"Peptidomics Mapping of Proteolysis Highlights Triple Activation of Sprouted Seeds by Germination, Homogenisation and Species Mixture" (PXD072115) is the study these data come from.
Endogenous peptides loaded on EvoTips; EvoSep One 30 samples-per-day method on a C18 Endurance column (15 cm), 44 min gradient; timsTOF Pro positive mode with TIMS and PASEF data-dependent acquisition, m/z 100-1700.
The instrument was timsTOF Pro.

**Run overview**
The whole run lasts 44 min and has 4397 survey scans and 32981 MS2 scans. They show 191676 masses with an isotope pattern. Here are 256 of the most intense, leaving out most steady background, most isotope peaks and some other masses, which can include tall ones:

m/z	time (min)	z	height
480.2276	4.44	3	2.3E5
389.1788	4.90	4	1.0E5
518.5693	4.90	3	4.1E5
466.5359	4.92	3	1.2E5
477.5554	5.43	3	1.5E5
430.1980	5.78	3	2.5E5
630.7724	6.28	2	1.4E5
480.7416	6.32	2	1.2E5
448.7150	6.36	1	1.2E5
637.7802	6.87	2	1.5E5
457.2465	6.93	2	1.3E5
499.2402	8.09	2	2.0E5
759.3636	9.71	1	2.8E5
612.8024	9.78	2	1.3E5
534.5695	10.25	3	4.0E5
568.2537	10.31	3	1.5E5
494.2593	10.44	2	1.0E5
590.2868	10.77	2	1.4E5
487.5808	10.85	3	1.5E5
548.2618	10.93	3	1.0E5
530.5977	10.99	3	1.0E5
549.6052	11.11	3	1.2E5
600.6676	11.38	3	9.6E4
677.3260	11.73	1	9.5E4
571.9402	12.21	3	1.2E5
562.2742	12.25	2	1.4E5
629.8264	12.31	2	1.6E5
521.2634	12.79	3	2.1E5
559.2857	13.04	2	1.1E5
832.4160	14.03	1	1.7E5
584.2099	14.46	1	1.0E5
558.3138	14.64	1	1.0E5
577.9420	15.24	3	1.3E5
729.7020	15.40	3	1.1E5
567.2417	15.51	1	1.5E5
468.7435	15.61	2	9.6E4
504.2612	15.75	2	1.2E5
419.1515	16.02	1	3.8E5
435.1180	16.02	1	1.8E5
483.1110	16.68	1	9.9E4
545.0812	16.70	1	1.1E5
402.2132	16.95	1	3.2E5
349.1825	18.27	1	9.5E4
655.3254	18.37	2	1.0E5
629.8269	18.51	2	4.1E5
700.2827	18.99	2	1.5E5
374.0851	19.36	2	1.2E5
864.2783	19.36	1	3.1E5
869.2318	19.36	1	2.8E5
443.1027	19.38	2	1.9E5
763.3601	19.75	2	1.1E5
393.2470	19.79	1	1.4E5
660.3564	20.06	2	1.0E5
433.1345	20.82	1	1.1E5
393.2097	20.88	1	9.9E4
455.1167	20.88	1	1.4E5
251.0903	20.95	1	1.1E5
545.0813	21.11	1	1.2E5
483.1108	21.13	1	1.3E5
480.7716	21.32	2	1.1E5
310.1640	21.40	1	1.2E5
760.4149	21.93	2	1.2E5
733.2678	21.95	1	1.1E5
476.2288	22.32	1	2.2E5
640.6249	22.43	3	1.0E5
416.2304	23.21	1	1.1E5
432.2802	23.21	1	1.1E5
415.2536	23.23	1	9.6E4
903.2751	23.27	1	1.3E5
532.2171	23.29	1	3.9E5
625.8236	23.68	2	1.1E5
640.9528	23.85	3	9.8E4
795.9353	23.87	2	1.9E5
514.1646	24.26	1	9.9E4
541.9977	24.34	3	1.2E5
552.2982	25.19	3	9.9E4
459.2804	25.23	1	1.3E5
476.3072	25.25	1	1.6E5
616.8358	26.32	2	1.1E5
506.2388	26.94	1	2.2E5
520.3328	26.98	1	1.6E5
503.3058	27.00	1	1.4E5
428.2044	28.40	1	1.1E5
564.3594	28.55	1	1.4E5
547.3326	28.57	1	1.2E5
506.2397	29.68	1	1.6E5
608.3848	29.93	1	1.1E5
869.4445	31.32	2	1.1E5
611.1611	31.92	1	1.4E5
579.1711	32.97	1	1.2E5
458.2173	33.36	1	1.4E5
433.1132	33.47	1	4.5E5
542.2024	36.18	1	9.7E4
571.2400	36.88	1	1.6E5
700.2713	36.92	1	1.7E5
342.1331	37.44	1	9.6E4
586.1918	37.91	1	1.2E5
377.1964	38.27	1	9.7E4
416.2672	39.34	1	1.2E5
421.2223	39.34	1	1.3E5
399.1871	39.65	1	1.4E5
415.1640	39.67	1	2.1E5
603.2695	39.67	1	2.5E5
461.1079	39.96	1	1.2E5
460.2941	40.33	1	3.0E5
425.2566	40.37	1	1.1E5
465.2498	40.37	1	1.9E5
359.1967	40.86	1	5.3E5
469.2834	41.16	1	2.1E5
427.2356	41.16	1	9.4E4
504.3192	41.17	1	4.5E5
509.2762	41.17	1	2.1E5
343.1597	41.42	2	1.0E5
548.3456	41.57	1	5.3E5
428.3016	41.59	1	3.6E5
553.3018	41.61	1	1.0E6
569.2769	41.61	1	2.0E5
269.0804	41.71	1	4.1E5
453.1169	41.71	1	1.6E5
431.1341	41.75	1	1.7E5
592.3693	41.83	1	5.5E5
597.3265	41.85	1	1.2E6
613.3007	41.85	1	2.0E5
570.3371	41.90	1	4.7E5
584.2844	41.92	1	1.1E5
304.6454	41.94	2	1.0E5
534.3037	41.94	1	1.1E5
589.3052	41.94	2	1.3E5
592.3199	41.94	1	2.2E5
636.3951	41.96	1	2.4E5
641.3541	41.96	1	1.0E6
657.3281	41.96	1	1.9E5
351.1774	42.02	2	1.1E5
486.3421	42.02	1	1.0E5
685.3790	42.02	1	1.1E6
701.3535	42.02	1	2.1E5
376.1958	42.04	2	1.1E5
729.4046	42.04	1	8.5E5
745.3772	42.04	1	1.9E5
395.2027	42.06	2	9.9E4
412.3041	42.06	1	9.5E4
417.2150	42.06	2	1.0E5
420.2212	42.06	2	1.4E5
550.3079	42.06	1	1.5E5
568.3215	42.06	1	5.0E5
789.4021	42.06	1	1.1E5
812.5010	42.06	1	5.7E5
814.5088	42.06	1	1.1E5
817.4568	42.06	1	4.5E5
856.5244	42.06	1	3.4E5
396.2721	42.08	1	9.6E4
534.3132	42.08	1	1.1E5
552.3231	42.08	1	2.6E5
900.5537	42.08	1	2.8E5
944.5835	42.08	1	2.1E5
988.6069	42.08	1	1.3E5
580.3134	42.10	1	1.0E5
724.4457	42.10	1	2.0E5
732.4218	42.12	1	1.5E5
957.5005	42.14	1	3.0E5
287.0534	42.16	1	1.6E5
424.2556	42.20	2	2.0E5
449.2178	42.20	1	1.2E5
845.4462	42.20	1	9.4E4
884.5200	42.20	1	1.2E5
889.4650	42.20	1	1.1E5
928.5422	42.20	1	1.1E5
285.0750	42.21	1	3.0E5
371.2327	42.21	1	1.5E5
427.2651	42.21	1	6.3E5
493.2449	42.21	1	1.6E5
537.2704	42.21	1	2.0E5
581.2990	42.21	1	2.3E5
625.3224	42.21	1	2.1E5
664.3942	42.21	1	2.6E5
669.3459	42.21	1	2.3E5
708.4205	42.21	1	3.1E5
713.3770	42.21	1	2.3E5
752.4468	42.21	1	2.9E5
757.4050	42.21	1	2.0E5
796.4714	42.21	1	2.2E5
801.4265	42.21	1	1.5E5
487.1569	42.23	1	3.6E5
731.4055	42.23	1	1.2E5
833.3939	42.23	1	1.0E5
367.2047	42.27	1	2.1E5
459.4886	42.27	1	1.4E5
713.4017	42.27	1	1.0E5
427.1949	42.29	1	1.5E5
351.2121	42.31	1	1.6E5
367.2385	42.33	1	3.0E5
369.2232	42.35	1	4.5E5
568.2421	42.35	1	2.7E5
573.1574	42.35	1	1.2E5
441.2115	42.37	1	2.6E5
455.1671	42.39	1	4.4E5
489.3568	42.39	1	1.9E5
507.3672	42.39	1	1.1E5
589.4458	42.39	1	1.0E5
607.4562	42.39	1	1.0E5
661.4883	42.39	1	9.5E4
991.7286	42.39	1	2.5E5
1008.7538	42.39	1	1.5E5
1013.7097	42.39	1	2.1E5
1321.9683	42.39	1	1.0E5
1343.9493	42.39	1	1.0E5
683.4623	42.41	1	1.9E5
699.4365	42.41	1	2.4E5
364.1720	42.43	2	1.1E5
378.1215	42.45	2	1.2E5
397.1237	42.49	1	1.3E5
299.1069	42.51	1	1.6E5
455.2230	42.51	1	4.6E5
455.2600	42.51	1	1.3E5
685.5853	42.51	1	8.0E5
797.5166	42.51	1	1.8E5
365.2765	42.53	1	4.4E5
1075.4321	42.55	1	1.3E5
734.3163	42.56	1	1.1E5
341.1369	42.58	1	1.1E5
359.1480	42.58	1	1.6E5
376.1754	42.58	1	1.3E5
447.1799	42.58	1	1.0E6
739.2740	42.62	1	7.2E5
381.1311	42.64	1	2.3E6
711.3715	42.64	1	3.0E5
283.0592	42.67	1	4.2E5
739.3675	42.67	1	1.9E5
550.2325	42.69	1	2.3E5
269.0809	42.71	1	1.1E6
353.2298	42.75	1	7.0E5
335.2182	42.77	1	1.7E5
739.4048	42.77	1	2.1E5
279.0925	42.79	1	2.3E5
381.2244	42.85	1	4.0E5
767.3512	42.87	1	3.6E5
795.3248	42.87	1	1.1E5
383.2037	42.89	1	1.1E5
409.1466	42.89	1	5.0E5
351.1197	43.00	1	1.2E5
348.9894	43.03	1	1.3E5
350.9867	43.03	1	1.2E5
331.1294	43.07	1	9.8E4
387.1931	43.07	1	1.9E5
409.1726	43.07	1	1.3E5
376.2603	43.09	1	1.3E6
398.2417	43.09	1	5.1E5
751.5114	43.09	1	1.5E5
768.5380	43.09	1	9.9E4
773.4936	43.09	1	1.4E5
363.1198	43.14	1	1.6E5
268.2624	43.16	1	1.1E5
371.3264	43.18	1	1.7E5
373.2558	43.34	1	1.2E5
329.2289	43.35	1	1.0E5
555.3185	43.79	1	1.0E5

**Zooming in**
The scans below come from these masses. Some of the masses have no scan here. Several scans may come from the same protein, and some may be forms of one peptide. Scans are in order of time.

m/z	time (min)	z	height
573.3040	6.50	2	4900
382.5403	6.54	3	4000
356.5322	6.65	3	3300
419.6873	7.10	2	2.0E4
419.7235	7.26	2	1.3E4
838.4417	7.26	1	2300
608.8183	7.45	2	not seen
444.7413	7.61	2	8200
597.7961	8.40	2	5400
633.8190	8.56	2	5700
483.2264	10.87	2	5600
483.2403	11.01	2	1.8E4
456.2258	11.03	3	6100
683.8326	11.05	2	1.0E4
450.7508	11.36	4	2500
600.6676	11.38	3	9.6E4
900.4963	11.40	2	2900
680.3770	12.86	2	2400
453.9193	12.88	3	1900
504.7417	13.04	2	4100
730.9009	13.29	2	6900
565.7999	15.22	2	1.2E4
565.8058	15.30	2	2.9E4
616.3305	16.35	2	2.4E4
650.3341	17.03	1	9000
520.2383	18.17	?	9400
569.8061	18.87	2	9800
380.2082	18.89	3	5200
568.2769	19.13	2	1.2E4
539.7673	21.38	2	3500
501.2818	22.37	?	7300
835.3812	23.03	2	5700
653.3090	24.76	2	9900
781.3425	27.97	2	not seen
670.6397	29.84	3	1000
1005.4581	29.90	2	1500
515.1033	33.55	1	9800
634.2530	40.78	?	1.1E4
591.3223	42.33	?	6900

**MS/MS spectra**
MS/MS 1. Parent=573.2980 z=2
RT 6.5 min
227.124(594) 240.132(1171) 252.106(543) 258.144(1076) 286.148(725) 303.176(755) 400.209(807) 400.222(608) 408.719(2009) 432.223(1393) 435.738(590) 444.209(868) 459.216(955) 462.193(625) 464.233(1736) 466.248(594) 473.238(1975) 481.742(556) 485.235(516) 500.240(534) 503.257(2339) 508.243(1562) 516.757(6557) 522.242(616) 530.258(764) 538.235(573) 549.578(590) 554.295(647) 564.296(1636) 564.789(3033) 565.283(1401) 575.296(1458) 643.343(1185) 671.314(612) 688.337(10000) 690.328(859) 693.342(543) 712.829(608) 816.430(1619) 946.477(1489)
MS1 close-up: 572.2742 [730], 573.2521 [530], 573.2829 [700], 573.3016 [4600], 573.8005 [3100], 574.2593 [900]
What each peak is: y2 +QR 303.176 | y3 +E 432.223 | y4 +A 503.257 | y6 +NA 688.337 | y7 +K 816.430 | y7(2+) 408.719 | y8(2+) +E 473.238 | y9(2+) +S 516.757 | b6 643.343 | y2-17 286.148 | y6-17 671.314 | y7-17(2+) 400.209 | y8-18(2+) 464.233 | y9-17(2+) 508.243 | b5-18 554.295 | precursor-18(2+) 564.296 | precursor-17(2+) 564.789 | int(EK-18) 240.132 | int(EK) 258.144 | int(SEKN) 459.216
Peptide matches:
  ISEKNAAEQR (confidence 0.99)
Source protein: Seed biotin-containing protein SBP65 (LOC101504303, A0A1S2XET4)

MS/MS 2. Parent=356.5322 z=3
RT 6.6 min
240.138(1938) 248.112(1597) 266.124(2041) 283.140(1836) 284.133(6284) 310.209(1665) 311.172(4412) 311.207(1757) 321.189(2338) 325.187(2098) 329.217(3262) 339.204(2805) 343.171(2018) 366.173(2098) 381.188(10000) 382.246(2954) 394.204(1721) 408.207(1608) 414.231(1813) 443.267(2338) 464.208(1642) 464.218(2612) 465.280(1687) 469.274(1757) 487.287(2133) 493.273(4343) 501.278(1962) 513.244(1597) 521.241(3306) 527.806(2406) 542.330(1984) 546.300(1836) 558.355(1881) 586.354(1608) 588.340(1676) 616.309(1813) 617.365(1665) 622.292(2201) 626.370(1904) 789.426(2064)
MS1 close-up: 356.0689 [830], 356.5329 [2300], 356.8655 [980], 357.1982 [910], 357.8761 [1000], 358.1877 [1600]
What each peak is: y2 +QH 284.133 | y3 +P 381.188 | b3 +TKV 329.217 | b6 +VTG 586.354 | y2-18 266.124 | y4-18 464.218 | y5-18 521.241 | y6-18 622.292 | b3-18 311.207
Peptide matches:
  TKVVTGTPQH (confidence 0.75)
  another sequence or form (confidence 0.25)
Source protein: Seed biotin-containing protein SBP65 (LOC101504303, A0A1S2XET4), if the peptide is right

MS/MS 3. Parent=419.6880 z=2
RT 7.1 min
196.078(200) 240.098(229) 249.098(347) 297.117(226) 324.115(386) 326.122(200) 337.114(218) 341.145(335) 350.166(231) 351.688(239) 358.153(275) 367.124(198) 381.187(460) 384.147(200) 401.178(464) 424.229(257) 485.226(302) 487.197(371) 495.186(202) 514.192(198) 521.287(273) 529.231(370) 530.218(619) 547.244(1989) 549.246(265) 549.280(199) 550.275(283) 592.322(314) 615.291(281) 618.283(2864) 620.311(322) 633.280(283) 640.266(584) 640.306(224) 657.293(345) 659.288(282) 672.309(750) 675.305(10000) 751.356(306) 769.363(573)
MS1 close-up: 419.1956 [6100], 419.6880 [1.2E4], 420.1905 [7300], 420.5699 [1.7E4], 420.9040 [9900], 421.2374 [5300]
What each peak is: y4 547.244 | y5 +A 618.283 | y6 +G 675.305 | y3-17 401.178 | y4-18 529.231 | y4-17 530.218 | y6-18 657.293
Peptide matches:
  YGAENER (confidence 0.99)
Source protein: Seed biotin-containing protein SBP65 (LOC101504303, A0A1S2XET4)

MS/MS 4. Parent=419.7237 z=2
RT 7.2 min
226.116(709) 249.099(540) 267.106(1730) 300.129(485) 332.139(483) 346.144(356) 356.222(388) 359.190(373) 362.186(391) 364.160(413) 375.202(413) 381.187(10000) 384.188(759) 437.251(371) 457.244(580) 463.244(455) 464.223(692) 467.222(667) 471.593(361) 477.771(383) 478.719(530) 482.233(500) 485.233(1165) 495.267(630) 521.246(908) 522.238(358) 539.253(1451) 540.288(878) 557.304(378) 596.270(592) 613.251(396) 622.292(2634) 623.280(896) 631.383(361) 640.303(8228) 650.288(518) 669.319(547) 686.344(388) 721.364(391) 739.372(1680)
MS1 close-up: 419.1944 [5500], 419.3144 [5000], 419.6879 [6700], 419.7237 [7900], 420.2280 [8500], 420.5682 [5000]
What each peak is: y3 +PQH 381.187 | y4 +T 482.233 | y5 +G 539.253 | y6 +T 640.303 | y7 +V 739.372 | y2-17 267.106 | y3-17 364.160 | y4-18 464.223 | y5-18 521.246 | y6-18 622.292 | y6-17 623.280 | y7-18 721.364 | int(PQ) 226.116 | int(VTGT) 359.190 | int(GTPQ) 384.188
Peptide matches:
  VVTGTPQH (confidence 0.99)
Source protein: Seed biotin-containing protein SBP65 (LOC101504303, A0A1S2XET4)

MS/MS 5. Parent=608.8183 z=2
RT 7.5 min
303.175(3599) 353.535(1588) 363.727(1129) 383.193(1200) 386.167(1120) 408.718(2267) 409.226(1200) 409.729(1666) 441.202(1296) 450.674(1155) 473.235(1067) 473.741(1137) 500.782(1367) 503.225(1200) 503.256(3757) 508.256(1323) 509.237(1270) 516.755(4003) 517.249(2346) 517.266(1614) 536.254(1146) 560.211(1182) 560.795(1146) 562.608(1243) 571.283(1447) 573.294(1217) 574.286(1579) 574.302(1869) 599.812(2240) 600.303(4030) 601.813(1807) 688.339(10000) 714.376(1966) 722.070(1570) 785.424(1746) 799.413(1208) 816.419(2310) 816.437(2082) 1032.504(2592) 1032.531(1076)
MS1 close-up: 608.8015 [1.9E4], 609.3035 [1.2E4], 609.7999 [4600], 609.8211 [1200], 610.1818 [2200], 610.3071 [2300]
Compared with scan 1, the neutral mass is about 71.04 Da heavier. The peaks in common include scan 1's y2, y4, y6, y7, y7(2+), y8(2+) and y9(2+). Moved by the same mass: that scan's b6 to 714.376 (b7 here).
What each peak is: y2 +QR 303.175 | y4 +AE 503.256 | y5 +A 574.302 | y6 +N 688.339 | y7 +K 816.437 | y7(2+) 408.718 | y8(2+) +E 473.235 | y9 +S 1032.504 | y9(2+) 516.755 | y10(2+) +I 573.294 | b7 714.376 | b8 +A 785.424 | y7-17 799.413 | b4-18 383.193 | precursor-18(2+) 599.812 | precursor-17(2+) 600.303 | int(NAAE) 386.167 | y8(2+) 13C 473.741
Peptide matches:
  AISEKNAAEQR (confidence 0.99)
Source protein: Seed biotin-containing protein SBP65 (LOC101504303, A0A1S2XET4)

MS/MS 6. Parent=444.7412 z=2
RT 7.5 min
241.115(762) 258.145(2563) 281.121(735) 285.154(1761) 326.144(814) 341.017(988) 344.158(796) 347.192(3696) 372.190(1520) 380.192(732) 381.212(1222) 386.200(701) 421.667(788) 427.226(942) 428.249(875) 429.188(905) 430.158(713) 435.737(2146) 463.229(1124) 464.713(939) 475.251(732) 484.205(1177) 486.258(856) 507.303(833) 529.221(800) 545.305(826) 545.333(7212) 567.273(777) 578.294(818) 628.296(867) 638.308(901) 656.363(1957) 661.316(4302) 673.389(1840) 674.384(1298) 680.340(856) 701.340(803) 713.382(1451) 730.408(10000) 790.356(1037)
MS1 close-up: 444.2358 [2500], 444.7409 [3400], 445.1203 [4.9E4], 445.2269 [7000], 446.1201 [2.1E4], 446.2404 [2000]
What each peak is: y3 +AEK 347.192 | y5 +VV 545.333 | y6 +Q 673.389 | y7 +G 730.408 | b4 344.158 | y2-18 258.145 | y4-18 428.249 | y6-17 656.363 | y7-17 713.382 | b4-18 326.144 | precursor-18(2+) 435.737 | int(GQV) 285.154
Peptide matches:
  GTGQVVAEK (confidence 0.99)
Source protein: Seed biotin-containing protein SBP65 (LOC101504303, A0A1S2XET4)

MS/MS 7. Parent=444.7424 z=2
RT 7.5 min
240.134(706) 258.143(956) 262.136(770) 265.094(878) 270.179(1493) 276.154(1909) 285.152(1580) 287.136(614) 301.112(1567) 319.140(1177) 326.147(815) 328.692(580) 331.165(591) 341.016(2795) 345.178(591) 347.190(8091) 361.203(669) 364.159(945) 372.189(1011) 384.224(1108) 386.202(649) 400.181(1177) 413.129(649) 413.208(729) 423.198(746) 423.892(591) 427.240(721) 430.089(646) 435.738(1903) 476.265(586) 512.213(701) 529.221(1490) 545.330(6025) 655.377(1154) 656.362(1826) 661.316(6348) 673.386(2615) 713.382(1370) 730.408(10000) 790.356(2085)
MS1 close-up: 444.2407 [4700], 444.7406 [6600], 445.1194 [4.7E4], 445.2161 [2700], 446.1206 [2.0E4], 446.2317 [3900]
Same precursor as scan 6 and at about the same time. Shared peaks include scan 6's y3, y5, y6 and y7.
What each peak is: y2 +EK 276.154 | y3 +A 347.190 | y5 +VV 545.330 | y6 +Q 673.386 | y7 +G 730.408 | y2-18 258.143 | y6-18 655.377 | y6-17 656.362 | y7-17 713.382 | b4-18 326.147 | precursor-18(2+) 435.738 | int(VVA) 270.179 | int(TGQ) 287.136 | int(GQVV) 384.224 | int(TGQV) 386.202
Peptide matches:
  GTGQVVAEK (confidence 0.99)
Source protein: Seed biotin-containing protein SBP65 (LOC101504303, A0A1S2XET4)

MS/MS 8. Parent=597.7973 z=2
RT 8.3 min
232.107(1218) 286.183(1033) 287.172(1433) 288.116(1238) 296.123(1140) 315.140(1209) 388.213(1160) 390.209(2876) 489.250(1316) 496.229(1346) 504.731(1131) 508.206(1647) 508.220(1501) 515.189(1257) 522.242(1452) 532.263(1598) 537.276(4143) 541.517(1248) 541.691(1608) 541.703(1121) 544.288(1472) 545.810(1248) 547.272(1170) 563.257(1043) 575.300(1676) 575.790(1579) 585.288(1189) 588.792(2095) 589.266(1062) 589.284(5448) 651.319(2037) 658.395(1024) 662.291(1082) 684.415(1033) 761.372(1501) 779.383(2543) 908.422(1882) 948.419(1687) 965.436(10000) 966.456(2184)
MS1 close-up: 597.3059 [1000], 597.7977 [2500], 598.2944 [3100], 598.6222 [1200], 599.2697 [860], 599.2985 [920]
What each peak is: y4 390.209 | y5 +F 537.276 | y6 +N 651.319 | y7 +Q 779.383 | y8 +E 908.422 | y9 +G 965.436 | y10(2+) +K 547.272 | b3 +TKG 287.172 | y7-18 761.372 | y9-17 948.419 | precursor-18(2+) 588.792 | precursor-17(2+) 589.284
Peptide matches:
  TKGEQNFGTGR (confidence 0.99)
Source protein: Seed biotin-containing protein SBP65 (LOC101504303, A0A1S2XET4)

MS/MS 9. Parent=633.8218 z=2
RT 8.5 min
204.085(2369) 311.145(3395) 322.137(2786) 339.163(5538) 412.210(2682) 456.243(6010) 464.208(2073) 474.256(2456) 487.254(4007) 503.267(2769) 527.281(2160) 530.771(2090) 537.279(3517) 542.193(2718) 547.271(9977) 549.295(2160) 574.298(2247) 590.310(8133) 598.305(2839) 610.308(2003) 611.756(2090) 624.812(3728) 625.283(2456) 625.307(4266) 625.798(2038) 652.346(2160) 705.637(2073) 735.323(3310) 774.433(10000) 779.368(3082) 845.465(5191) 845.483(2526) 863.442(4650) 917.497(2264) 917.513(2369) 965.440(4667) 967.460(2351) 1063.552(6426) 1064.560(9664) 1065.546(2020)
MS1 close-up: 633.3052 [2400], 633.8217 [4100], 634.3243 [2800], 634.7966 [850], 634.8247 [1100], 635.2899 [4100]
What each peak is: y5 537.279 | y7 +QN 779.368 | y9 +GE 965.440 | y10(2+) +K 547.271 | b5 487.254 | precursor-17(2+) 624.812
Peptide matches:
  ATKGEQNFGTGR as its M+1 isotope (confidence 0.80)
  another sequence or form (confidence 0.20)
Source protein: Seed biotin-containing protein SBP65 (LOC101504303, A0A1S2XET4), if the peptide is right

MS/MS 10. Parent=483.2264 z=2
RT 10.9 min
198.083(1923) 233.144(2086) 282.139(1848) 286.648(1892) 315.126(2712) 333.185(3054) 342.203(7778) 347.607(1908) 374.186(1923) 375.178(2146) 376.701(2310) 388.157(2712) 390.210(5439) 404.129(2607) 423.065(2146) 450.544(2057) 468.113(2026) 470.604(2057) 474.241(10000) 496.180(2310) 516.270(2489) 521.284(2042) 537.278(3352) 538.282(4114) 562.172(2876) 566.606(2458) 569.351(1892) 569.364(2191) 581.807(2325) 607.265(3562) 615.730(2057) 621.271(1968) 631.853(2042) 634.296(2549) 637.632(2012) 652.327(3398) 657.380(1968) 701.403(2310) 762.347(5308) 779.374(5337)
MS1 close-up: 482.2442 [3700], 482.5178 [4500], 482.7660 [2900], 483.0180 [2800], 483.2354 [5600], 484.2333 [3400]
Compared with scan 8, this peptide measures about 229.14 Da lighter. Recurring here: that scan's y4, y5 and y7.
What each peak is: y3 +TGR 333.185 | y4 +G 390.210 | y5 +F 537.278 | y7 +QN 779.374 | b3 +GEQ 315.126 | y6-17 634.296 | y7-17 762.347
Peptide matches:
  GEQNFGTGR (confidence 0.99)
Source protein: Seed biotin-containing protein SBP65 (LOC101504303, A0A1S2XET4)

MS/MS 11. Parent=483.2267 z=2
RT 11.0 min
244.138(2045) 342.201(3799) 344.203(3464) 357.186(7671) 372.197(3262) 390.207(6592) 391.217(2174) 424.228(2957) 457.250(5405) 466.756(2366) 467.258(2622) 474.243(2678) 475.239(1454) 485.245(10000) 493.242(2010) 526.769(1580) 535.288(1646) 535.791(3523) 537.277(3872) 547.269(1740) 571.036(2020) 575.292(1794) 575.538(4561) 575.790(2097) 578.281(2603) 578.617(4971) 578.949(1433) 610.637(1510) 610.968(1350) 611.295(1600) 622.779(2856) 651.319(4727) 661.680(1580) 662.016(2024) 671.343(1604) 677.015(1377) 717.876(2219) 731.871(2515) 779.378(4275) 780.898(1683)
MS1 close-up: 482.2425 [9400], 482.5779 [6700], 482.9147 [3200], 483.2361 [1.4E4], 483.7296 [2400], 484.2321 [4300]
The same precursor as scan 10 and at about the same time. The peaks in common include scan 10's y4, y5 and y7.
What each peak is: y4 390.207 | y5 +F 537.277 | y6 +N 651.319 | y7 +Q 779.378 | y4-18 372.197
Peptide matches:
  GEQNFGTGR (confidence 0.99)
Source protein: Seed biotin-containing protein SBP65 (LOC101504303, A0A1S2XET4)

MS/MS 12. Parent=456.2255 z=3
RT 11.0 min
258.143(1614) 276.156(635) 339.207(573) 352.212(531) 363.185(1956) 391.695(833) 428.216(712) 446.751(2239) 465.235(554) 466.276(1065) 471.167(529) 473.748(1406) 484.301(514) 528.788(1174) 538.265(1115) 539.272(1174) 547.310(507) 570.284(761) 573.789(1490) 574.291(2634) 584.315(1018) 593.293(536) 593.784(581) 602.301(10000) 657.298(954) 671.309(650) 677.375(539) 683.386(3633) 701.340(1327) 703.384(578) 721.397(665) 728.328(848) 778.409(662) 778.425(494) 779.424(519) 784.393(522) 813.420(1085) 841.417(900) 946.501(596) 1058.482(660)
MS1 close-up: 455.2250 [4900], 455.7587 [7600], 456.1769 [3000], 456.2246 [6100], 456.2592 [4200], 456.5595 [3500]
What each peak is: y2 +EK 276.156 | y3 +S 363.185 | y5 +AI 547.310 | y6(2+) +R 352.212 | y8 +NE 946.501 | y8(2+) 473.748 | y9(2+) +E 538.265 | y10(2+) +A 573.789 | y11(2+) +G 602.301 | y2-18 258.143 | y8-17(2+) 465.235 | y11-18(2+) 593.293 | y11-17(2+) 593.784
Peptide matches:
  YGAENERAISEK (confidence 0.99)
Source protein: Seed biotin-containing protein SBP65 (LOC101504303, A0A1S2XET4)

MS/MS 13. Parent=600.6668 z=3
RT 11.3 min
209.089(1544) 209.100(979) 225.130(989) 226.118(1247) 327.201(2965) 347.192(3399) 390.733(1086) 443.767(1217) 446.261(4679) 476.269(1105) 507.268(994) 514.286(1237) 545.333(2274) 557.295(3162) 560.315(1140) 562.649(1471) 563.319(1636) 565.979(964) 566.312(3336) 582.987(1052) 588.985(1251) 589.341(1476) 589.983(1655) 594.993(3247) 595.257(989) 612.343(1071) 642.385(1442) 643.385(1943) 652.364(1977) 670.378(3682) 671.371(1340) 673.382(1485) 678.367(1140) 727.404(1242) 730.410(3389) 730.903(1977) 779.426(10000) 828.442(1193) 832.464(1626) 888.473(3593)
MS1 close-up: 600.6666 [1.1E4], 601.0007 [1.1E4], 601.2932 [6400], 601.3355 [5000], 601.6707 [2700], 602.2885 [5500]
Against scan 7, this peptide measures about 911.51 Da heavier. Recurring here: that scan's y3, y5, y6 and y7.
What each peak is: y3 +AEK 347.192 | y4 +V 446.261 | y5 +V 545.333 | y6 +Q 673.382 | y7 +G 730.410 | y9 +GT 888.473 | y14(2+) 730.903 | y15(2+) +P 779.426 | y16(3+) +K 562.649 | b6 670.378 | b14(2+) 727.404 | y11-17(2+) 557.295 | y13-18(2+) 671.371 | b2-18 225.130 | b2-17 226.118 | b9-18(2+) 476.269 | precursor-17(3+) 594.993 | int(KPT) 327.201
Peptide matches:
  NKPTKTELGTGQVVAEK (confidence 0.99)
Source protein: Seed biotin-containing protein SBP65 (LOC101504303, A0A1S2XET4)

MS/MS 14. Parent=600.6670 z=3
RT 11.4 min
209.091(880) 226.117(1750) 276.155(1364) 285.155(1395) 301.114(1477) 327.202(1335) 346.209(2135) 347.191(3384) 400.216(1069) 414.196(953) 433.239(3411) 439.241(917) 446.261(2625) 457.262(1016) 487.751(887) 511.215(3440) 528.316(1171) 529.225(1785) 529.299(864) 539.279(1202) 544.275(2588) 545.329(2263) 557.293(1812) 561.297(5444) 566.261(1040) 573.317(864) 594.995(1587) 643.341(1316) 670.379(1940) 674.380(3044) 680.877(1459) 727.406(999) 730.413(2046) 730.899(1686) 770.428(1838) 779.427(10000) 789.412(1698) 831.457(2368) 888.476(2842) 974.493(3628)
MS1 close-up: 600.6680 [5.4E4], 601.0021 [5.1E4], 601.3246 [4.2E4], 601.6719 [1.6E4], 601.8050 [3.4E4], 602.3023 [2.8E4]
The same precursor as scan 13 and at about the same time. The peaks in common include scan 13's b14(2+), y3, y4, y5, y7, y9, y14(2+) and y15(2+).
What each peak is: y2 +EK 276.155 | y3 +A 347.191 | y4 +V 446.261 | y5 +V 545.329 | y7 +GQ 730.413 | y8 +T 831.457 | y9 +G 888.476 | y14(2+) 730.899 | y15(2+) +P 779.427 | b6 670.379 | b7(2+) +E 400.216 | b14(2+) 727.406 | y11-17(2+) 557.293 | y15-18(2+) 770.428 | b2-17 226.117 | precursor-17(3+) 594.995 | int(GQV) 285.155 | int(KPT) 327.202
Peptide matches:
  NKPTKTELGTGQVVAEK (confidence 0.99)
Source protein: Seed biotin-containing protein SBP65 (LOC101504303, A0A1S2XET4)

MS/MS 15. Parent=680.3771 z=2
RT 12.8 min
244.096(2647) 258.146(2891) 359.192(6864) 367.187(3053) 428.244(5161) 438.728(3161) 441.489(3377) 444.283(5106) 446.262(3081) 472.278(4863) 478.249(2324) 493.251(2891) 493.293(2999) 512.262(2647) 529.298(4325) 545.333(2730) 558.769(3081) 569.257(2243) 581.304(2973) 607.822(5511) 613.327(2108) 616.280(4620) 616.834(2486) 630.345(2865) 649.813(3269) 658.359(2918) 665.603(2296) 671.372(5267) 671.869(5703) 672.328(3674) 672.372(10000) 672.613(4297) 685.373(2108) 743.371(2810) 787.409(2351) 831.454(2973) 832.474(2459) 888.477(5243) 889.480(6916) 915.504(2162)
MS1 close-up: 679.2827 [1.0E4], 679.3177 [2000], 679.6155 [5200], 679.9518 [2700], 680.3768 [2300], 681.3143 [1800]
Against scan 13, the neutral mass is about 440.24 Da lighter. The peaks in common include that scan's y4, y5 and y9.
What each peak is: y4 446.262 | y5 +V 545.333 | y8 +TGQ 831.454 | y9 +G 888.477 | b3 +KTE 359.192 | b4 +L 472.278 | b5 +G 529.298 | b6 +T 630.345 | y2-18 258.146 | y4-18 428.244 | y12-17(2+) 607.822 | b6-17 613.327 | a4 444.283 | precursor-18(2+) 671.372 | precursor-17(2+) 671.869
Peptide matches:
  KTELGTGQVVAEK (confidence 0.99)
Source protein: Seed biotin-containing protein SBP65 (LOC101504303, A0A1S2XET4)

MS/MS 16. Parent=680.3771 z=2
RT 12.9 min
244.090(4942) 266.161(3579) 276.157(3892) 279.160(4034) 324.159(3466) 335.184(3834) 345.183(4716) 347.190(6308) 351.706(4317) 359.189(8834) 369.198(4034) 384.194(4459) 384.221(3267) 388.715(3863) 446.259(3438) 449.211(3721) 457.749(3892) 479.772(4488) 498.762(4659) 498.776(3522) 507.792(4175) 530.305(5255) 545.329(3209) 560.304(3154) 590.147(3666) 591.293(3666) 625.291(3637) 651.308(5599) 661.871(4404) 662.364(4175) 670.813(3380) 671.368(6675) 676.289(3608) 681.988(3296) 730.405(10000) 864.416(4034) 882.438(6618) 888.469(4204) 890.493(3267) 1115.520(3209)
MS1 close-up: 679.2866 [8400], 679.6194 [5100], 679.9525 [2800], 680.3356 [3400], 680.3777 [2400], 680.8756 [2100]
The same precursor as scan 15 and at about the same time. Shared peaks include scan 15's b3, y4, y5 and y9.
What each peak is: y2 +EK 276.157 | y3 +A 347.190 | y4 +V 446.259 | y5 +V 545.329 | y7 +GQ 730.405 | y9 +GT 888.469 | b3 +KTE 359.189 | b9(2+) 457.749 | b7-18(2+) 335.184 | b10-17(2+) 498.776 | precursor-18(2+) 671.368 | int(GQVV) 384.221
Peptide matches:
  KTELGTGQVVAEK (confidence 0.99)
Source protein: Seed biotin-containing protein SBP65 (LOC101504303, A0A1S2XET4)

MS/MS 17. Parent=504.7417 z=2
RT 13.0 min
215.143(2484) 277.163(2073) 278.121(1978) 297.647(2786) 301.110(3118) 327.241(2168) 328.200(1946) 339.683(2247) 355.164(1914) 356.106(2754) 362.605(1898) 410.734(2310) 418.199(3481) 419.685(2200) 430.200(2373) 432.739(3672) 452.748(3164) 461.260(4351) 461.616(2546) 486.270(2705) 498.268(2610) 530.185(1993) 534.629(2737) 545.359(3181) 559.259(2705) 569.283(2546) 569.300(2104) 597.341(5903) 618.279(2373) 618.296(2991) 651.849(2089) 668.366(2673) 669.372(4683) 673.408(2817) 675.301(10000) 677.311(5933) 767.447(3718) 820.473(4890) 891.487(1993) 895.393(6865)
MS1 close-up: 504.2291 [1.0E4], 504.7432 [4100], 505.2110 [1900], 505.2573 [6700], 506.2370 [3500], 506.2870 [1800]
What each peak is: y3 +NER 418.199 | y5 +AE 618.279 | y6 +G 675.301 | y7(2+) +Y 419.685
Peptide matches:
  LGYGAENER (confidence 0.99)
Source protein: Seed biotin-containing protein SBP65 (LOC101504303, A0A1S2XET4)

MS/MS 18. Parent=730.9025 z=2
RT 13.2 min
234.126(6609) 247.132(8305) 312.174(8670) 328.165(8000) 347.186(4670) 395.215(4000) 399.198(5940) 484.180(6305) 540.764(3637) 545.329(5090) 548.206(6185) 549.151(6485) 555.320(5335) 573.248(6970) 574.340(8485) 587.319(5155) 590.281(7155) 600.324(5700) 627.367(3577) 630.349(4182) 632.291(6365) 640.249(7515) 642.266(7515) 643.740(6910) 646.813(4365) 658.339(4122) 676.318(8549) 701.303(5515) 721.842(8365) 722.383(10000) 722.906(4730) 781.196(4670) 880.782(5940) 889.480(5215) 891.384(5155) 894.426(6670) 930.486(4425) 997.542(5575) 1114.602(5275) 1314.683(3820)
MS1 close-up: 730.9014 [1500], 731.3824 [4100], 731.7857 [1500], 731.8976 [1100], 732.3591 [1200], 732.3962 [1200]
What each peak is: no assignments
Peptide matches: no reliable match

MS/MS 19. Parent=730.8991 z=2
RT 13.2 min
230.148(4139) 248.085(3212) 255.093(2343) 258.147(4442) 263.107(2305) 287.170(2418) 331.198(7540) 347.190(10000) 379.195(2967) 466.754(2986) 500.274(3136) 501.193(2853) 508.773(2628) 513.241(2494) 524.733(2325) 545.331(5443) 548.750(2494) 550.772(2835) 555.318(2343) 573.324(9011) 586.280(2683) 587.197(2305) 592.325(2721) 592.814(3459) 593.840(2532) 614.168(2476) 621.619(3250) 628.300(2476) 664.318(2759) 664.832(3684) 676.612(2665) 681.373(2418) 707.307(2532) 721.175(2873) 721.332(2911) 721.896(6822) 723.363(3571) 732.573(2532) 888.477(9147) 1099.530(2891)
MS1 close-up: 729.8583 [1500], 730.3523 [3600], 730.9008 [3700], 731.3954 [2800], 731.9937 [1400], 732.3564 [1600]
Compared with scan 15, this peptide measures about 101.04 Da heavier. Shared peaks include scan 15's y5 and y9. Shifted by that mass: scan 15's b4 to 573.324 (b5 here).
What each peak is: y3 +AEK 347.190 | y5 +VV 545.331 | y9 888.477 | b2 +TK 230.148 | b3 +T 331.198 | b5 +EL 573.324 | y2-18 258.147 | b5-18 555.318 | precursor-18(2+) 721.896
Peptide matches:
  TKTELGTGQVVAEK (confidence 0.60)
  another sequence or form (confidence 0.40)
Source protein: Seed biotin-containing protein SBP65 (LOC101504303, A0A1S2XET4), if the peptide is right

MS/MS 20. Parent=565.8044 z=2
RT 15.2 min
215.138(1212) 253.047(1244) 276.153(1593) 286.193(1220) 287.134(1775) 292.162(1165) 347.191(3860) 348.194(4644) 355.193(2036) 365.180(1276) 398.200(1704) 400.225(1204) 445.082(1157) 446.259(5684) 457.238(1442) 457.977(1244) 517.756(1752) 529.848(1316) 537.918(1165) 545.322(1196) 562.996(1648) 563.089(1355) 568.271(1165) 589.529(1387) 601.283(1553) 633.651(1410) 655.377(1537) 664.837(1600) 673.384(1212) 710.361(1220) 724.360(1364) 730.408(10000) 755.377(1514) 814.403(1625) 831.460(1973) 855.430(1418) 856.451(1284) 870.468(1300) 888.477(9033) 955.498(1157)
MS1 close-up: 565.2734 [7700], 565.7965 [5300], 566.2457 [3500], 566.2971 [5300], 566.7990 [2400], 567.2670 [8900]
Relative to scan 15, this peptide measures about 229.15 Da lighter. Shared peaks include that scan's y4, y5, y8 and y9.
What each peak is: y2 +EK 276.153 | y3 +A 347.191 | y4 +V 446.259 | y5 +V 545.322 | y6 +Q 673.384 | y7 +G 730.408 | y8 +T 831.460 | y9 +G 888.477 | y6-18 655.377 | y9-18 870.468 | b6-18 568.271 | a2 215.138 | int(TGQ) 287.134
Peptide matches:
  ELGTGQVVAEK (confidence 0.99)
Source protein: Seed biotin-containing protein SBP65 (LOC101504303, A0A1S2XET4)

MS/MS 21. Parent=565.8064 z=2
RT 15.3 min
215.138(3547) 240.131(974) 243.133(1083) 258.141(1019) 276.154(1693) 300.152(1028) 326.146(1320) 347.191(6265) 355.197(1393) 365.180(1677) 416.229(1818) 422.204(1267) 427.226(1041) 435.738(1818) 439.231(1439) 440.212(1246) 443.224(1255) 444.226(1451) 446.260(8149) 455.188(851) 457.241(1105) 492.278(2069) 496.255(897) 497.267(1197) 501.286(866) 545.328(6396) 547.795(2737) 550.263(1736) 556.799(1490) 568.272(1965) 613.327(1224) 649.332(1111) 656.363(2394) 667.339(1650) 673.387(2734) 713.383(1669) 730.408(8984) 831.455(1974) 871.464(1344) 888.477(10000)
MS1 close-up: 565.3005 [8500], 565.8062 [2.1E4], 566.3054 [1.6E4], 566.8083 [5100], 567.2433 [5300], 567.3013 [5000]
Same precursor as scan 20 and at about the same time. Shared peaks include that scan's y2, y3, y4, y5, y6, y7, y8 and y9.
What each peak is: y2 +EK 276.154 | y3 +A 347.191 | y4 +V 446.260 | y5 +V 545.328 | y6 +Q 673.387 | y7 +G 730.408 | y8 +T 831.455 | y8(2+) 416.229 | y9 +G 888.477 | y10(2+) +L 501.286 | b2 +EL 243.133 | b3 +G 300.152 | y2-18 258.141 | y6-17 656.363 | y7-17 713.383 | y9-18(2+) 435.738 | y10-18(2+) 492.278 | b5-18 440.212 | b6-18 568.272 | b7-18 667.339 | a2 215.138 | precursor-18(2+) 556.799
Peptide matches:
  ELGTGQVVAEK (confidence 0.99)
Source protein: Seed biotin-containing protein SBP65 (LOC101504303, A0A1S2XET4)

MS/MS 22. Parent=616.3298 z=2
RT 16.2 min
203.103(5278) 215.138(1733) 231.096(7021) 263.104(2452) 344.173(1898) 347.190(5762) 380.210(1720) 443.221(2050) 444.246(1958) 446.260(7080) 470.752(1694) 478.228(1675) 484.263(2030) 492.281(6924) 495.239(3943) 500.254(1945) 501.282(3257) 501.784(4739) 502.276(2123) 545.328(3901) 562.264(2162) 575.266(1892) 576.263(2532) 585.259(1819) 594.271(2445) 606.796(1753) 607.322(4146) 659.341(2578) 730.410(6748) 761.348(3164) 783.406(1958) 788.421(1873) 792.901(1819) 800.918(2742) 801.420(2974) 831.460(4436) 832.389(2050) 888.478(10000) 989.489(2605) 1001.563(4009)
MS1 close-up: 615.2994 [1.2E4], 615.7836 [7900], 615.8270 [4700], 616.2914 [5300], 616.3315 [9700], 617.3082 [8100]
Compared with scan 21, the neutral mass is about 101.05 Da heavier. Shared peaks include that scan's y3, y4, y5, y7, y8, y9 and y10(2+).
What each peak is: y3 +AEK 347.190 | y4 +V 446.260 | y5 +V 545.328 | y7 +GQ 730.410 | y8 +T 831.460 | y9 +G 888.478 | y10 +L 1001.563 | y10(2+) 501.282 | b2 +TE 231.096 | y10-18(2+) 492.281 | a2 203.103 | precursor-18(2+) 607.322
Peptide matches:
  TELGTGQVVAEK (confidence 0.99)
Source protein: Seed biotin-containing protein SBP65 (LOC101504303, A0A1S2XET4)

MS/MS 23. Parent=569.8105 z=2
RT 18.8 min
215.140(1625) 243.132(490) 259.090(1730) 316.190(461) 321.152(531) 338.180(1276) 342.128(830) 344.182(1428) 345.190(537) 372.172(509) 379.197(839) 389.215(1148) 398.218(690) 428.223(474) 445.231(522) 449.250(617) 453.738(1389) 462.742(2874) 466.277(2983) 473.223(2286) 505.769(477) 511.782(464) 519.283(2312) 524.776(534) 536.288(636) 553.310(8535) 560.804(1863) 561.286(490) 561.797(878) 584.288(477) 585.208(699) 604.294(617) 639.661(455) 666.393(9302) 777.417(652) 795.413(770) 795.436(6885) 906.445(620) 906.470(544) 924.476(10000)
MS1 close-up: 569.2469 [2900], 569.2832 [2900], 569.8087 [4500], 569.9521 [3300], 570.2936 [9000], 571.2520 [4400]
What each peak is: y2 +YR 338.180 | y3 +K 466.277 | y4 +S 553.310 | y5 +I 666.393 | y6 +E 795.436 | y6(2+) 398.218 | y7 +E 924.476 | y7(2+) 462.742 | y8(2+) +L 519.283 | b2 +TL 215.140 | b3 +E 344.182 | b4 +E 473.223 | y2-17 321.152 | y3-17 449.250 | y4-17 536.288 | y6-18 777.417 | y6-18(2+) 389.215 | y7-18 906.470 | y7-18(2+) 453.738 | a3 316.190 | a4 445.231 | precursor-18(2+) 560.804 | int(LE) 243.132 | int(EE) 259.090 | int(SKY) 379.197
Peptide matches:
  TLEEISKYR (confidence 0.99)
Source protein: Seed biotin-containing protein SBP65 (LOC101504303, A0A1S2XET4)

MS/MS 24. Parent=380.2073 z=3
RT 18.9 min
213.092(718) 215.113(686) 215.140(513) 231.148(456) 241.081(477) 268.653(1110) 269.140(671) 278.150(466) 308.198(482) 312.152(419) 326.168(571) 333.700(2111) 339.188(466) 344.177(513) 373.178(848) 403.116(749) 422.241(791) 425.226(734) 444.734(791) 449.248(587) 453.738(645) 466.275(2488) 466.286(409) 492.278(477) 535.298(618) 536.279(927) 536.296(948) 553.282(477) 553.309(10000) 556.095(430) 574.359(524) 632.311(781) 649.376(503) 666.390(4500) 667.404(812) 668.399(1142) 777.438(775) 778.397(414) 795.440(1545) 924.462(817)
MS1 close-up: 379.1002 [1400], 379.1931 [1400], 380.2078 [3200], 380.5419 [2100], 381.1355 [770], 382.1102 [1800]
Same neutral mass as scan 23, in a different charge state and at about the same time. Shared peaks include that scan's b2, b3, y3, y4, y5, y6 and y7.
What each peak is: y3 +KYR 466.275 | y4 +S 553.309 | y5 +I 666.390 | y5(2+) 333.700 | y6 +E 795.440 | y7 +E 924.462 | b2 +TL 215.140 | b3 +E 344.177 | y3-17 449.248 | y4-18 535.298 | y4-17 536.279 | y5-17 649.376 | y6-18 777.438 | y6-17 778.397 | y7-18(2+) 453.738 | b3-18 326.168 | int(ISKY) 492.278
Peptide matches:
  TLEEISKYR (confidence 0.99)
Source protein: Seed biotin-containing protein SBP65 (LOC101504303, A0A1S2XET4)

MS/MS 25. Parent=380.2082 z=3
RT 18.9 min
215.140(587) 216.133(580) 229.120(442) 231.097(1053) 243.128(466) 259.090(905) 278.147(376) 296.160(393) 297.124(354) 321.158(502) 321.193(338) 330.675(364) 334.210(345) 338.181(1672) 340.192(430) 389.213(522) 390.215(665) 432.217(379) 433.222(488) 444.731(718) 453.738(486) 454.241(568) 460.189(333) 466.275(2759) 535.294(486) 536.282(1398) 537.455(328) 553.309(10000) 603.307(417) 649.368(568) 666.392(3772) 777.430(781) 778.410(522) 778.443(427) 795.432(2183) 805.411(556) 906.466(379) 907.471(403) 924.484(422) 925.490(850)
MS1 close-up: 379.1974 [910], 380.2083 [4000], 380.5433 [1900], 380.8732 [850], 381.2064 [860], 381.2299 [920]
Same precursor as scan 24 and at about the same time. The peaks in common include that scan's b2, y3, y4, y5 and y6.
What each peak is: y2 +YR 338.181 | y3 +K 466.275 | y4 +S 553.309 | y5 +I 666.392 | y6 +E 795.432 | y7 +E 924.484 | b2 +TL 215.140 | y2-17 321.158 | y4-18 535.294 | y4-17 536.282 | y5-17 649.368 | y6-18 777.430 | y6-17 778.410 | y6-18(2+) 389.213 | y7-18 906.466 | y7-18(2+) 453.738 | int(SK) 216.133 | int(EE-28) 231.097 | int(EE) 259.090 | y7-18 13C 907.471
Peptide matches:
  TLEEISKYR (confidence 0.99)
Source protein: Seed biotin-containing protein SBP65 (LOC101504303, A0A1S2XET4)

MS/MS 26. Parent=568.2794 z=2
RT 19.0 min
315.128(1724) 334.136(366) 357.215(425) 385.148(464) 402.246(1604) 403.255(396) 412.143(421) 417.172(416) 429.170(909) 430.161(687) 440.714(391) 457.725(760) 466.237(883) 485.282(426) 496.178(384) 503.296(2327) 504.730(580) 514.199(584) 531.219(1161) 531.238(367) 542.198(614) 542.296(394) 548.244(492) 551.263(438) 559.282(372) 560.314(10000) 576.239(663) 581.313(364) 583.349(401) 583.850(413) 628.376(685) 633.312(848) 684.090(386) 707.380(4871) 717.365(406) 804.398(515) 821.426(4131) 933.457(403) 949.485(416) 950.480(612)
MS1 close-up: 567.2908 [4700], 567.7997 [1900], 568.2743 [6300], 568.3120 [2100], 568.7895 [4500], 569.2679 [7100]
Relative to scan 11, this peptide measures about 170.11 Da heavier. Shifted by that mass: scan 11's y4 to 560.314 (y6 here), y5 to 707.380 (y7 here), y6 to 821.426 (y8 here), y7 to 949.485 (y9 here).
What each peak is: y4 402.246 | y5 +T 503.296 | y6 +G 560.314 | y7 +F 707.380 | y8 +N 821.426 | y9 +Q 949.485 | b3 +GEQ 315.128 | b4 +N 429.170 | b5 +F 576.239 | y5-18 485.282 | y6-18 542.296 | y8-17 804.398 | y9-18(2+) 466.237 | b4-17 412.143 | a5 548.244 | precursor-18(2+) 559.282
Peptide matches:
  GEQNFGTGRLG (confidence 0.99)
Source protein: Seed biotin-containing protein SBP65 (LOC101504303, A0A1S2XET4)

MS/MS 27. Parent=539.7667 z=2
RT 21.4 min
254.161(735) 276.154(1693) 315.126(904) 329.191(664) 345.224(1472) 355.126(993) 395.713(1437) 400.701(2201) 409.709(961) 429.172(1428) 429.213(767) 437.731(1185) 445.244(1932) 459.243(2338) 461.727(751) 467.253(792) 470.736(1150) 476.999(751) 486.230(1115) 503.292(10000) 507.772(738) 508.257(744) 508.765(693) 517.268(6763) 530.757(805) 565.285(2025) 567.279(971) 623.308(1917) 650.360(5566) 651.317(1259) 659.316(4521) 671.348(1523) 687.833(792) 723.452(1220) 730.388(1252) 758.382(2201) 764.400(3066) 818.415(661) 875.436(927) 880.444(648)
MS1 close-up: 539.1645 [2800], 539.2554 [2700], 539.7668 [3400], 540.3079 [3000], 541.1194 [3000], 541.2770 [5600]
Against scan 26, this peptide measures about 57.03 Da lighter. The peaks in common include scan 26's b3 and b4. Moved by the same mass: that scan's y4 to 345.224 (y3 here), y6 to 503.292 (y5 here), y7 to 650.360 (y6 here), y8 to 764.400 (y7 here).
What each peak is: y3 +GRL 345.224 | y5 +GT 503.292 | y6 +F 650.360 | y7 +N 764.400 | b3 +GEQ 315.126 | b4 +N 429.172 | y8-17 875.436 | y8-18(2+) 437.731 | precursor-18(2+) 530.757
Peptide matches:
  GEQNFGTGRL (confidence 0.90)
Source protein: Seed biotin-containing protein SBP65 (LOC101504303, A0A1S2XET4)

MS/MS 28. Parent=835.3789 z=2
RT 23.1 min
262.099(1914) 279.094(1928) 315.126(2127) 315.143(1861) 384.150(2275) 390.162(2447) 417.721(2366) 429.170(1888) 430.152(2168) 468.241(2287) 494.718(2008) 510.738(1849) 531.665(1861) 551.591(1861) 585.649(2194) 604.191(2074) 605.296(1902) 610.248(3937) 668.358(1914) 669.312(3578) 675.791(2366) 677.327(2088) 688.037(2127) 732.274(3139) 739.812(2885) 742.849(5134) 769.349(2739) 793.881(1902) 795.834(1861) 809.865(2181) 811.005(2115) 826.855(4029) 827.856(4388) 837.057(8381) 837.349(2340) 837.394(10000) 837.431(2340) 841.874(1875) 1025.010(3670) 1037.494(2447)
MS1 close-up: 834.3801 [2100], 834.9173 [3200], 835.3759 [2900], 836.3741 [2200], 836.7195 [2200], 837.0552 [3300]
Relative to scan 26, the neutral mass is about 534.20 Da heavier. The peaks in common include that scan's b3 and b4. Shifted by that mass: scan 26's y5 to 1037.494 (y10 here).
What each peak is: y2 +EN 262.099 | y4 +GA 390.162 | y6 +GY 610.248 | y10 1037.494 | b3 +GEQ 315.126 | b4 +N 429.170 | b13(2+) 669.312 | b15(2+) +AE 769.349 | y10-17(2+) 510.738 | precursor-17(2+) 826.855
Peptide matches:
  GEQNFGTGRLGYGAEN (confidence 0.99)
Source protein: Seed biotin-containing protein SBP65 (LOC101504303, A0A1S2XET4)

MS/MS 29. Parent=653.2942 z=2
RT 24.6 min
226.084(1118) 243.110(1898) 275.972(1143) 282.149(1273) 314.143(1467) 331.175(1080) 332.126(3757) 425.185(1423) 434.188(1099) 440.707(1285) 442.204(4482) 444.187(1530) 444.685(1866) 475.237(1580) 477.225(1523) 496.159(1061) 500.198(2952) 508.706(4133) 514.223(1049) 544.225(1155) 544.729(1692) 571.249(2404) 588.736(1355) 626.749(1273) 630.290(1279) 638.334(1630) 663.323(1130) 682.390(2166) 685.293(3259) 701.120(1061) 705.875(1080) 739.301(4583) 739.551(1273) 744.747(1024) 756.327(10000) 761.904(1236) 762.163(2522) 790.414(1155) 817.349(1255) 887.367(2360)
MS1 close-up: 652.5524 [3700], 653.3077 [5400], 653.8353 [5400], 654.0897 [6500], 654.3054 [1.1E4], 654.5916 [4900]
What each peak is: b2 +NQ 243.110 | b3 +A 314.143 | b4 +Q 442.204 | b5 +E 571.249 | b6 +N 685.293 | b7 +A 756.327 | b8 +M 887.367 | b2-17 226.084 | b4-17 425.185 | b7-17 739.301 | int(AME) 332.126
Peptide matches:
  NQAQENAMEAIS (confidence 0.99)
Source protein: Seed biotin-containing protein SBP65 (LOC101504303, A0A1S2XET4)

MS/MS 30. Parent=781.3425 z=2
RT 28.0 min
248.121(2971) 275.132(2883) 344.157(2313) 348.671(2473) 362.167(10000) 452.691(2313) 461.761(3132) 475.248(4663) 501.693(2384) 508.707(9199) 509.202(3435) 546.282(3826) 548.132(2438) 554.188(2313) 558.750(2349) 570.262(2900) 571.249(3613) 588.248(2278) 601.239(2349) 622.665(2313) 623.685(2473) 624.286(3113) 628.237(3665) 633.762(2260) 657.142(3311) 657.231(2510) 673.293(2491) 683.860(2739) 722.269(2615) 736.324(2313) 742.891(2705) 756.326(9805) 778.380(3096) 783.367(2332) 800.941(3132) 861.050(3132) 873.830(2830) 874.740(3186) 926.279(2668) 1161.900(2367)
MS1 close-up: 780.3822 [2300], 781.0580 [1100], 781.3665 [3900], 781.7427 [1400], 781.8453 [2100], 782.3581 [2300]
What each peak is: y3 +GAQ 275.132 | y4 +S 362.167 | y5 +I 475.248 | y6 +A 546.282 | b5 571.249 | b7 +NA 756.326 | y4-18 344.157
Peptide matches:
  NQAQENAMEAISGAQ (confidence 0.90)
Source protein: Seed biotin-containing protein SBP65 (LOC101504303, A0A1S2XET4)

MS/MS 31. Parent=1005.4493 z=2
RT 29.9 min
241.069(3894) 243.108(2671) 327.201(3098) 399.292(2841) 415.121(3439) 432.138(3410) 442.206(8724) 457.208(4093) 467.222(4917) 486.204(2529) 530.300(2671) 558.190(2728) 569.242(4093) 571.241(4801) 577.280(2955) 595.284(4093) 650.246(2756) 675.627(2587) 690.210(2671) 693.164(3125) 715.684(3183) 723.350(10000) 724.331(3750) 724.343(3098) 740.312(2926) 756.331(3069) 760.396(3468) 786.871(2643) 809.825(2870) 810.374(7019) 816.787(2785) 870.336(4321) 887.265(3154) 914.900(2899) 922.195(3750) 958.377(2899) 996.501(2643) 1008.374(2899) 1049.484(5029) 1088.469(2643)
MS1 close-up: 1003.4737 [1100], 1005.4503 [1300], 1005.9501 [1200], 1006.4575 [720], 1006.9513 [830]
Against scan 30, the neutral mass is about 448.21 Da heavier. The peaks in common include scan 30's b5 and b7. Moved by the same mass: that scan's y3 to 723.350 (y6 here), y4 to 810.374 (y7 here).
What each peak is: y3 +ERY 467.222 | y4 +Q 595.284 | y6 +GA 723.350 | y7 +S 810.374 | b2 +NQ 243.108 | b4 +AQ 442.206 | b5 +E 571.241 | b7 +NA 756.331 | b17(2+) 914.900 | y4-18 577.280 | b8-17 870.336
Peptide matches:
  NQAQENAMEAISGAQERY (confidence 0.99)
Source protein: Seed biotin-containing protein SBP65 (LOC101504303, A0A1S2XET4)

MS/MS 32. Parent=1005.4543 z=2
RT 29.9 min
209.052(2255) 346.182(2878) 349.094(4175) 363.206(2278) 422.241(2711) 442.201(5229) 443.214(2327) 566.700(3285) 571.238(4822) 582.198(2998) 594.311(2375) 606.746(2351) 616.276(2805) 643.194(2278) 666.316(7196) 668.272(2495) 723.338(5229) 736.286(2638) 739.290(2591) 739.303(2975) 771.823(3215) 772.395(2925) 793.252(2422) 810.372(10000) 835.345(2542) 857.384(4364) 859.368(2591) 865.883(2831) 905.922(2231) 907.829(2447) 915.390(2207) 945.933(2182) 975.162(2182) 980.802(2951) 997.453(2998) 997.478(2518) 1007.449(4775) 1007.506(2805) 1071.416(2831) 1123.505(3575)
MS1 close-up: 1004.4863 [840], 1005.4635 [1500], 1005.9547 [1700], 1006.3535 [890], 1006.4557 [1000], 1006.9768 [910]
The same precursor as scan 31 and at about the same time. Recurring here: scan 31's b4, b5, y6 and y7.
What each peak is: y5 666.316 | y6 +G 723.338 | y7 +S 810.372 | b4 442.201 | b5 +E 571.238 | b7-17 739.290
Peptide matches:
  NQAQENAMEAISGAQERY (confidence 0.50)
  another sequence or form (confidence 0.50)
Source protein: Seed biotin-containing protein SBP65 (LOC101504303, A0A1S2XET4), if the peptide is right

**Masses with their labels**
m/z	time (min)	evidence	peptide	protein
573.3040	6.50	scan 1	ISEKNAAEQR	Seed biotin-containing protein SBP65 (A0A1S2XET4)
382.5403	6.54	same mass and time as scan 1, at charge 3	ISEKNAAEQR	Seed biotin-containing protein SBP65 (A0A1S2XET4)
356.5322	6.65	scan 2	TKVVTGTPQH (uncertain)	Seed biotin-containing protein SBP65 (A0A1S2XET4), if the peptide is right
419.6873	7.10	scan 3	YGAENER	Seed biotin-containing protein SBP65 (A0A1S2XET4)
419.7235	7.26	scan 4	VVTGTPQH	Seed biotin-containing protein SBP65 (A0A1S2XET4)
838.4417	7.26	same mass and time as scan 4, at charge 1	VVTGTPQH	Seed biotin-containing protein SBP65 (A0A1S2XET4)
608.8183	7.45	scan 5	AISEKNAAEQR	Seed biotin-containing protein SBP65 (A0A1S2XET4)
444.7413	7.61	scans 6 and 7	GTGQVVAEK	Seed biotin-containing protein SBP65 (A0A1S2XET4)
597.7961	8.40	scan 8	TKGEQNFGTGR	Seed biotin-containing protein SBP65 (A0A1S2XET4)
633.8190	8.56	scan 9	ATKGEQNFGTGR as its M+1 isotope (uncertain)	Seed biotin-containing protein SBP65 (A0A1S2XET4), if the peptide is right
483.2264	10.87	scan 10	GEQNFGTGR	Seed biotin-containing protein SBP65 (A0A1S2XET4)
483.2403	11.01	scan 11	GEQNFGTGR	Seed biotin-containing protein SBP65 (A0A1S2XET4)
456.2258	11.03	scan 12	YGAENERAISEK	Seed biotin-containing protein SBP65 (A0A1S2XET4)
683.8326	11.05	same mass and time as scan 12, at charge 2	YGAENERAISEK	Seed biotin-containing protein SBP65 (A0A1S2XET4)
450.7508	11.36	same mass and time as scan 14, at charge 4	NKPTKTELGTGQVVAEK	Seed biotin-containing protein SBP65 (A0A1S2XET4)
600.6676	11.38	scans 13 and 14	NKPTKTELGTGQVVAEK	Seed biotin-containing protein SBP65 (A0A1S2XET4)
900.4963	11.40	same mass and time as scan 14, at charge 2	NKPTKTELGTGQVVAEK	Seed biotin-containing protein SBP65 (A0A1S2XET4)
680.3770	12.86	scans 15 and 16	KTELGTGQVVAEK	Seed biotin-containing protein SBP65 (A0A1S2XET4)
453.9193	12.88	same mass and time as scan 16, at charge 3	KTELGTGQVVAEK	Seed biotin-containing protein SBP65 (A0A1S2XET4)
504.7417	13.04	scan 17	LGYGAENER	Seed biotin-containing protein SBP65 (A0A1S2XET4)
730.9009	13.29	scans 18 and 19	TKTELGTGQVVAEK (uncertain)	Seed biotin-containing protein SBP65 (A0A1S2XET4), if the peptide is right
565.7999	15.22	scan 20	ELGTGQVVAEK	Seed biotin-containing protein SBP65 (A0A1S2XET4)
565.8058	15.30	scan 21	ELGTGQVVAEK	Seed biotin-containing protein SBP65 (A0A1S2XET4)
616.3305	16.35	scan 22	TELGTGQVVAEK	Seed biotin-containing protein SBP65 (A0A1S2XET4)
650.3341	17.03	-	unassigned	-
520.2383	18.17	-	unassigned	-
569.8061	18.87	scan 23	TLEEISKYR	Seed biotin-containing protein SBP65 (A0A1S2XET4)
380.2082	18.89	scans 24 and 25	TLEEISKYR	Seed biotin-containing protein SBP65 (A0A1S2XET4)
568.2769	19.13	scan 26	GEQNFGTGRLG	Seed biotin-containing protein SBP65 (A0A1S2XET4)
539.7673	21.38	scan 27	GEQNFGTGRL	Seed biotin-containing protein SBP65 (A0A1S2XET4)
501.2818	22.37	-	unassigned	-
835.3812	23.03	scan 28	GEQNFGTGRLGYGAEN	Seed biotin-containing protein SBP65 (A0A1S2XET4)
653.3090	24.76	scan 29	NQAQENAMEAIS	Seed biotin-containing protein SBP65 (A0A1S2XET4)
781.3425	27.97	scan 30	NQAQENAMEAISGAQ	Seed biotin-containing protein SBP65 (A0A1S2XET4)
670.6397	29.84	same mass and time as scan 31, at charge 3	NQAQENAMEAISGAQERY	Seed biotin-containing protein SBP65 (A0A1S2XET4)
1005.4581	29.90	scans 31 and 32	NQAQENAMEAISGAQERY	Seed biotin-containing protein SBP65 (A0A1S2XET4)
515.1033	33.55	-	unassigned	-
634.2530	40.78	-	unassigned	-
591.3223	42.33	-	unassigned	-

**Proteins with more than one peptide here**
- Scans 1, 3, 4, 5, 6, 7, 8, 10, 11, 12, 13, 14, 15, 16, 17, 20, 21, 22, 23, 24, 25, 26, 27, 28, 29, 30 and 31: 20 peptides of Seed biotin-containing protein SBP65 (LOC101504303, A0A1S2XET4). These scans cover residues 140-164, 166-196 and 213-239 of its 667 residues. Scans 2, 9, 19 and 32 may belong here too.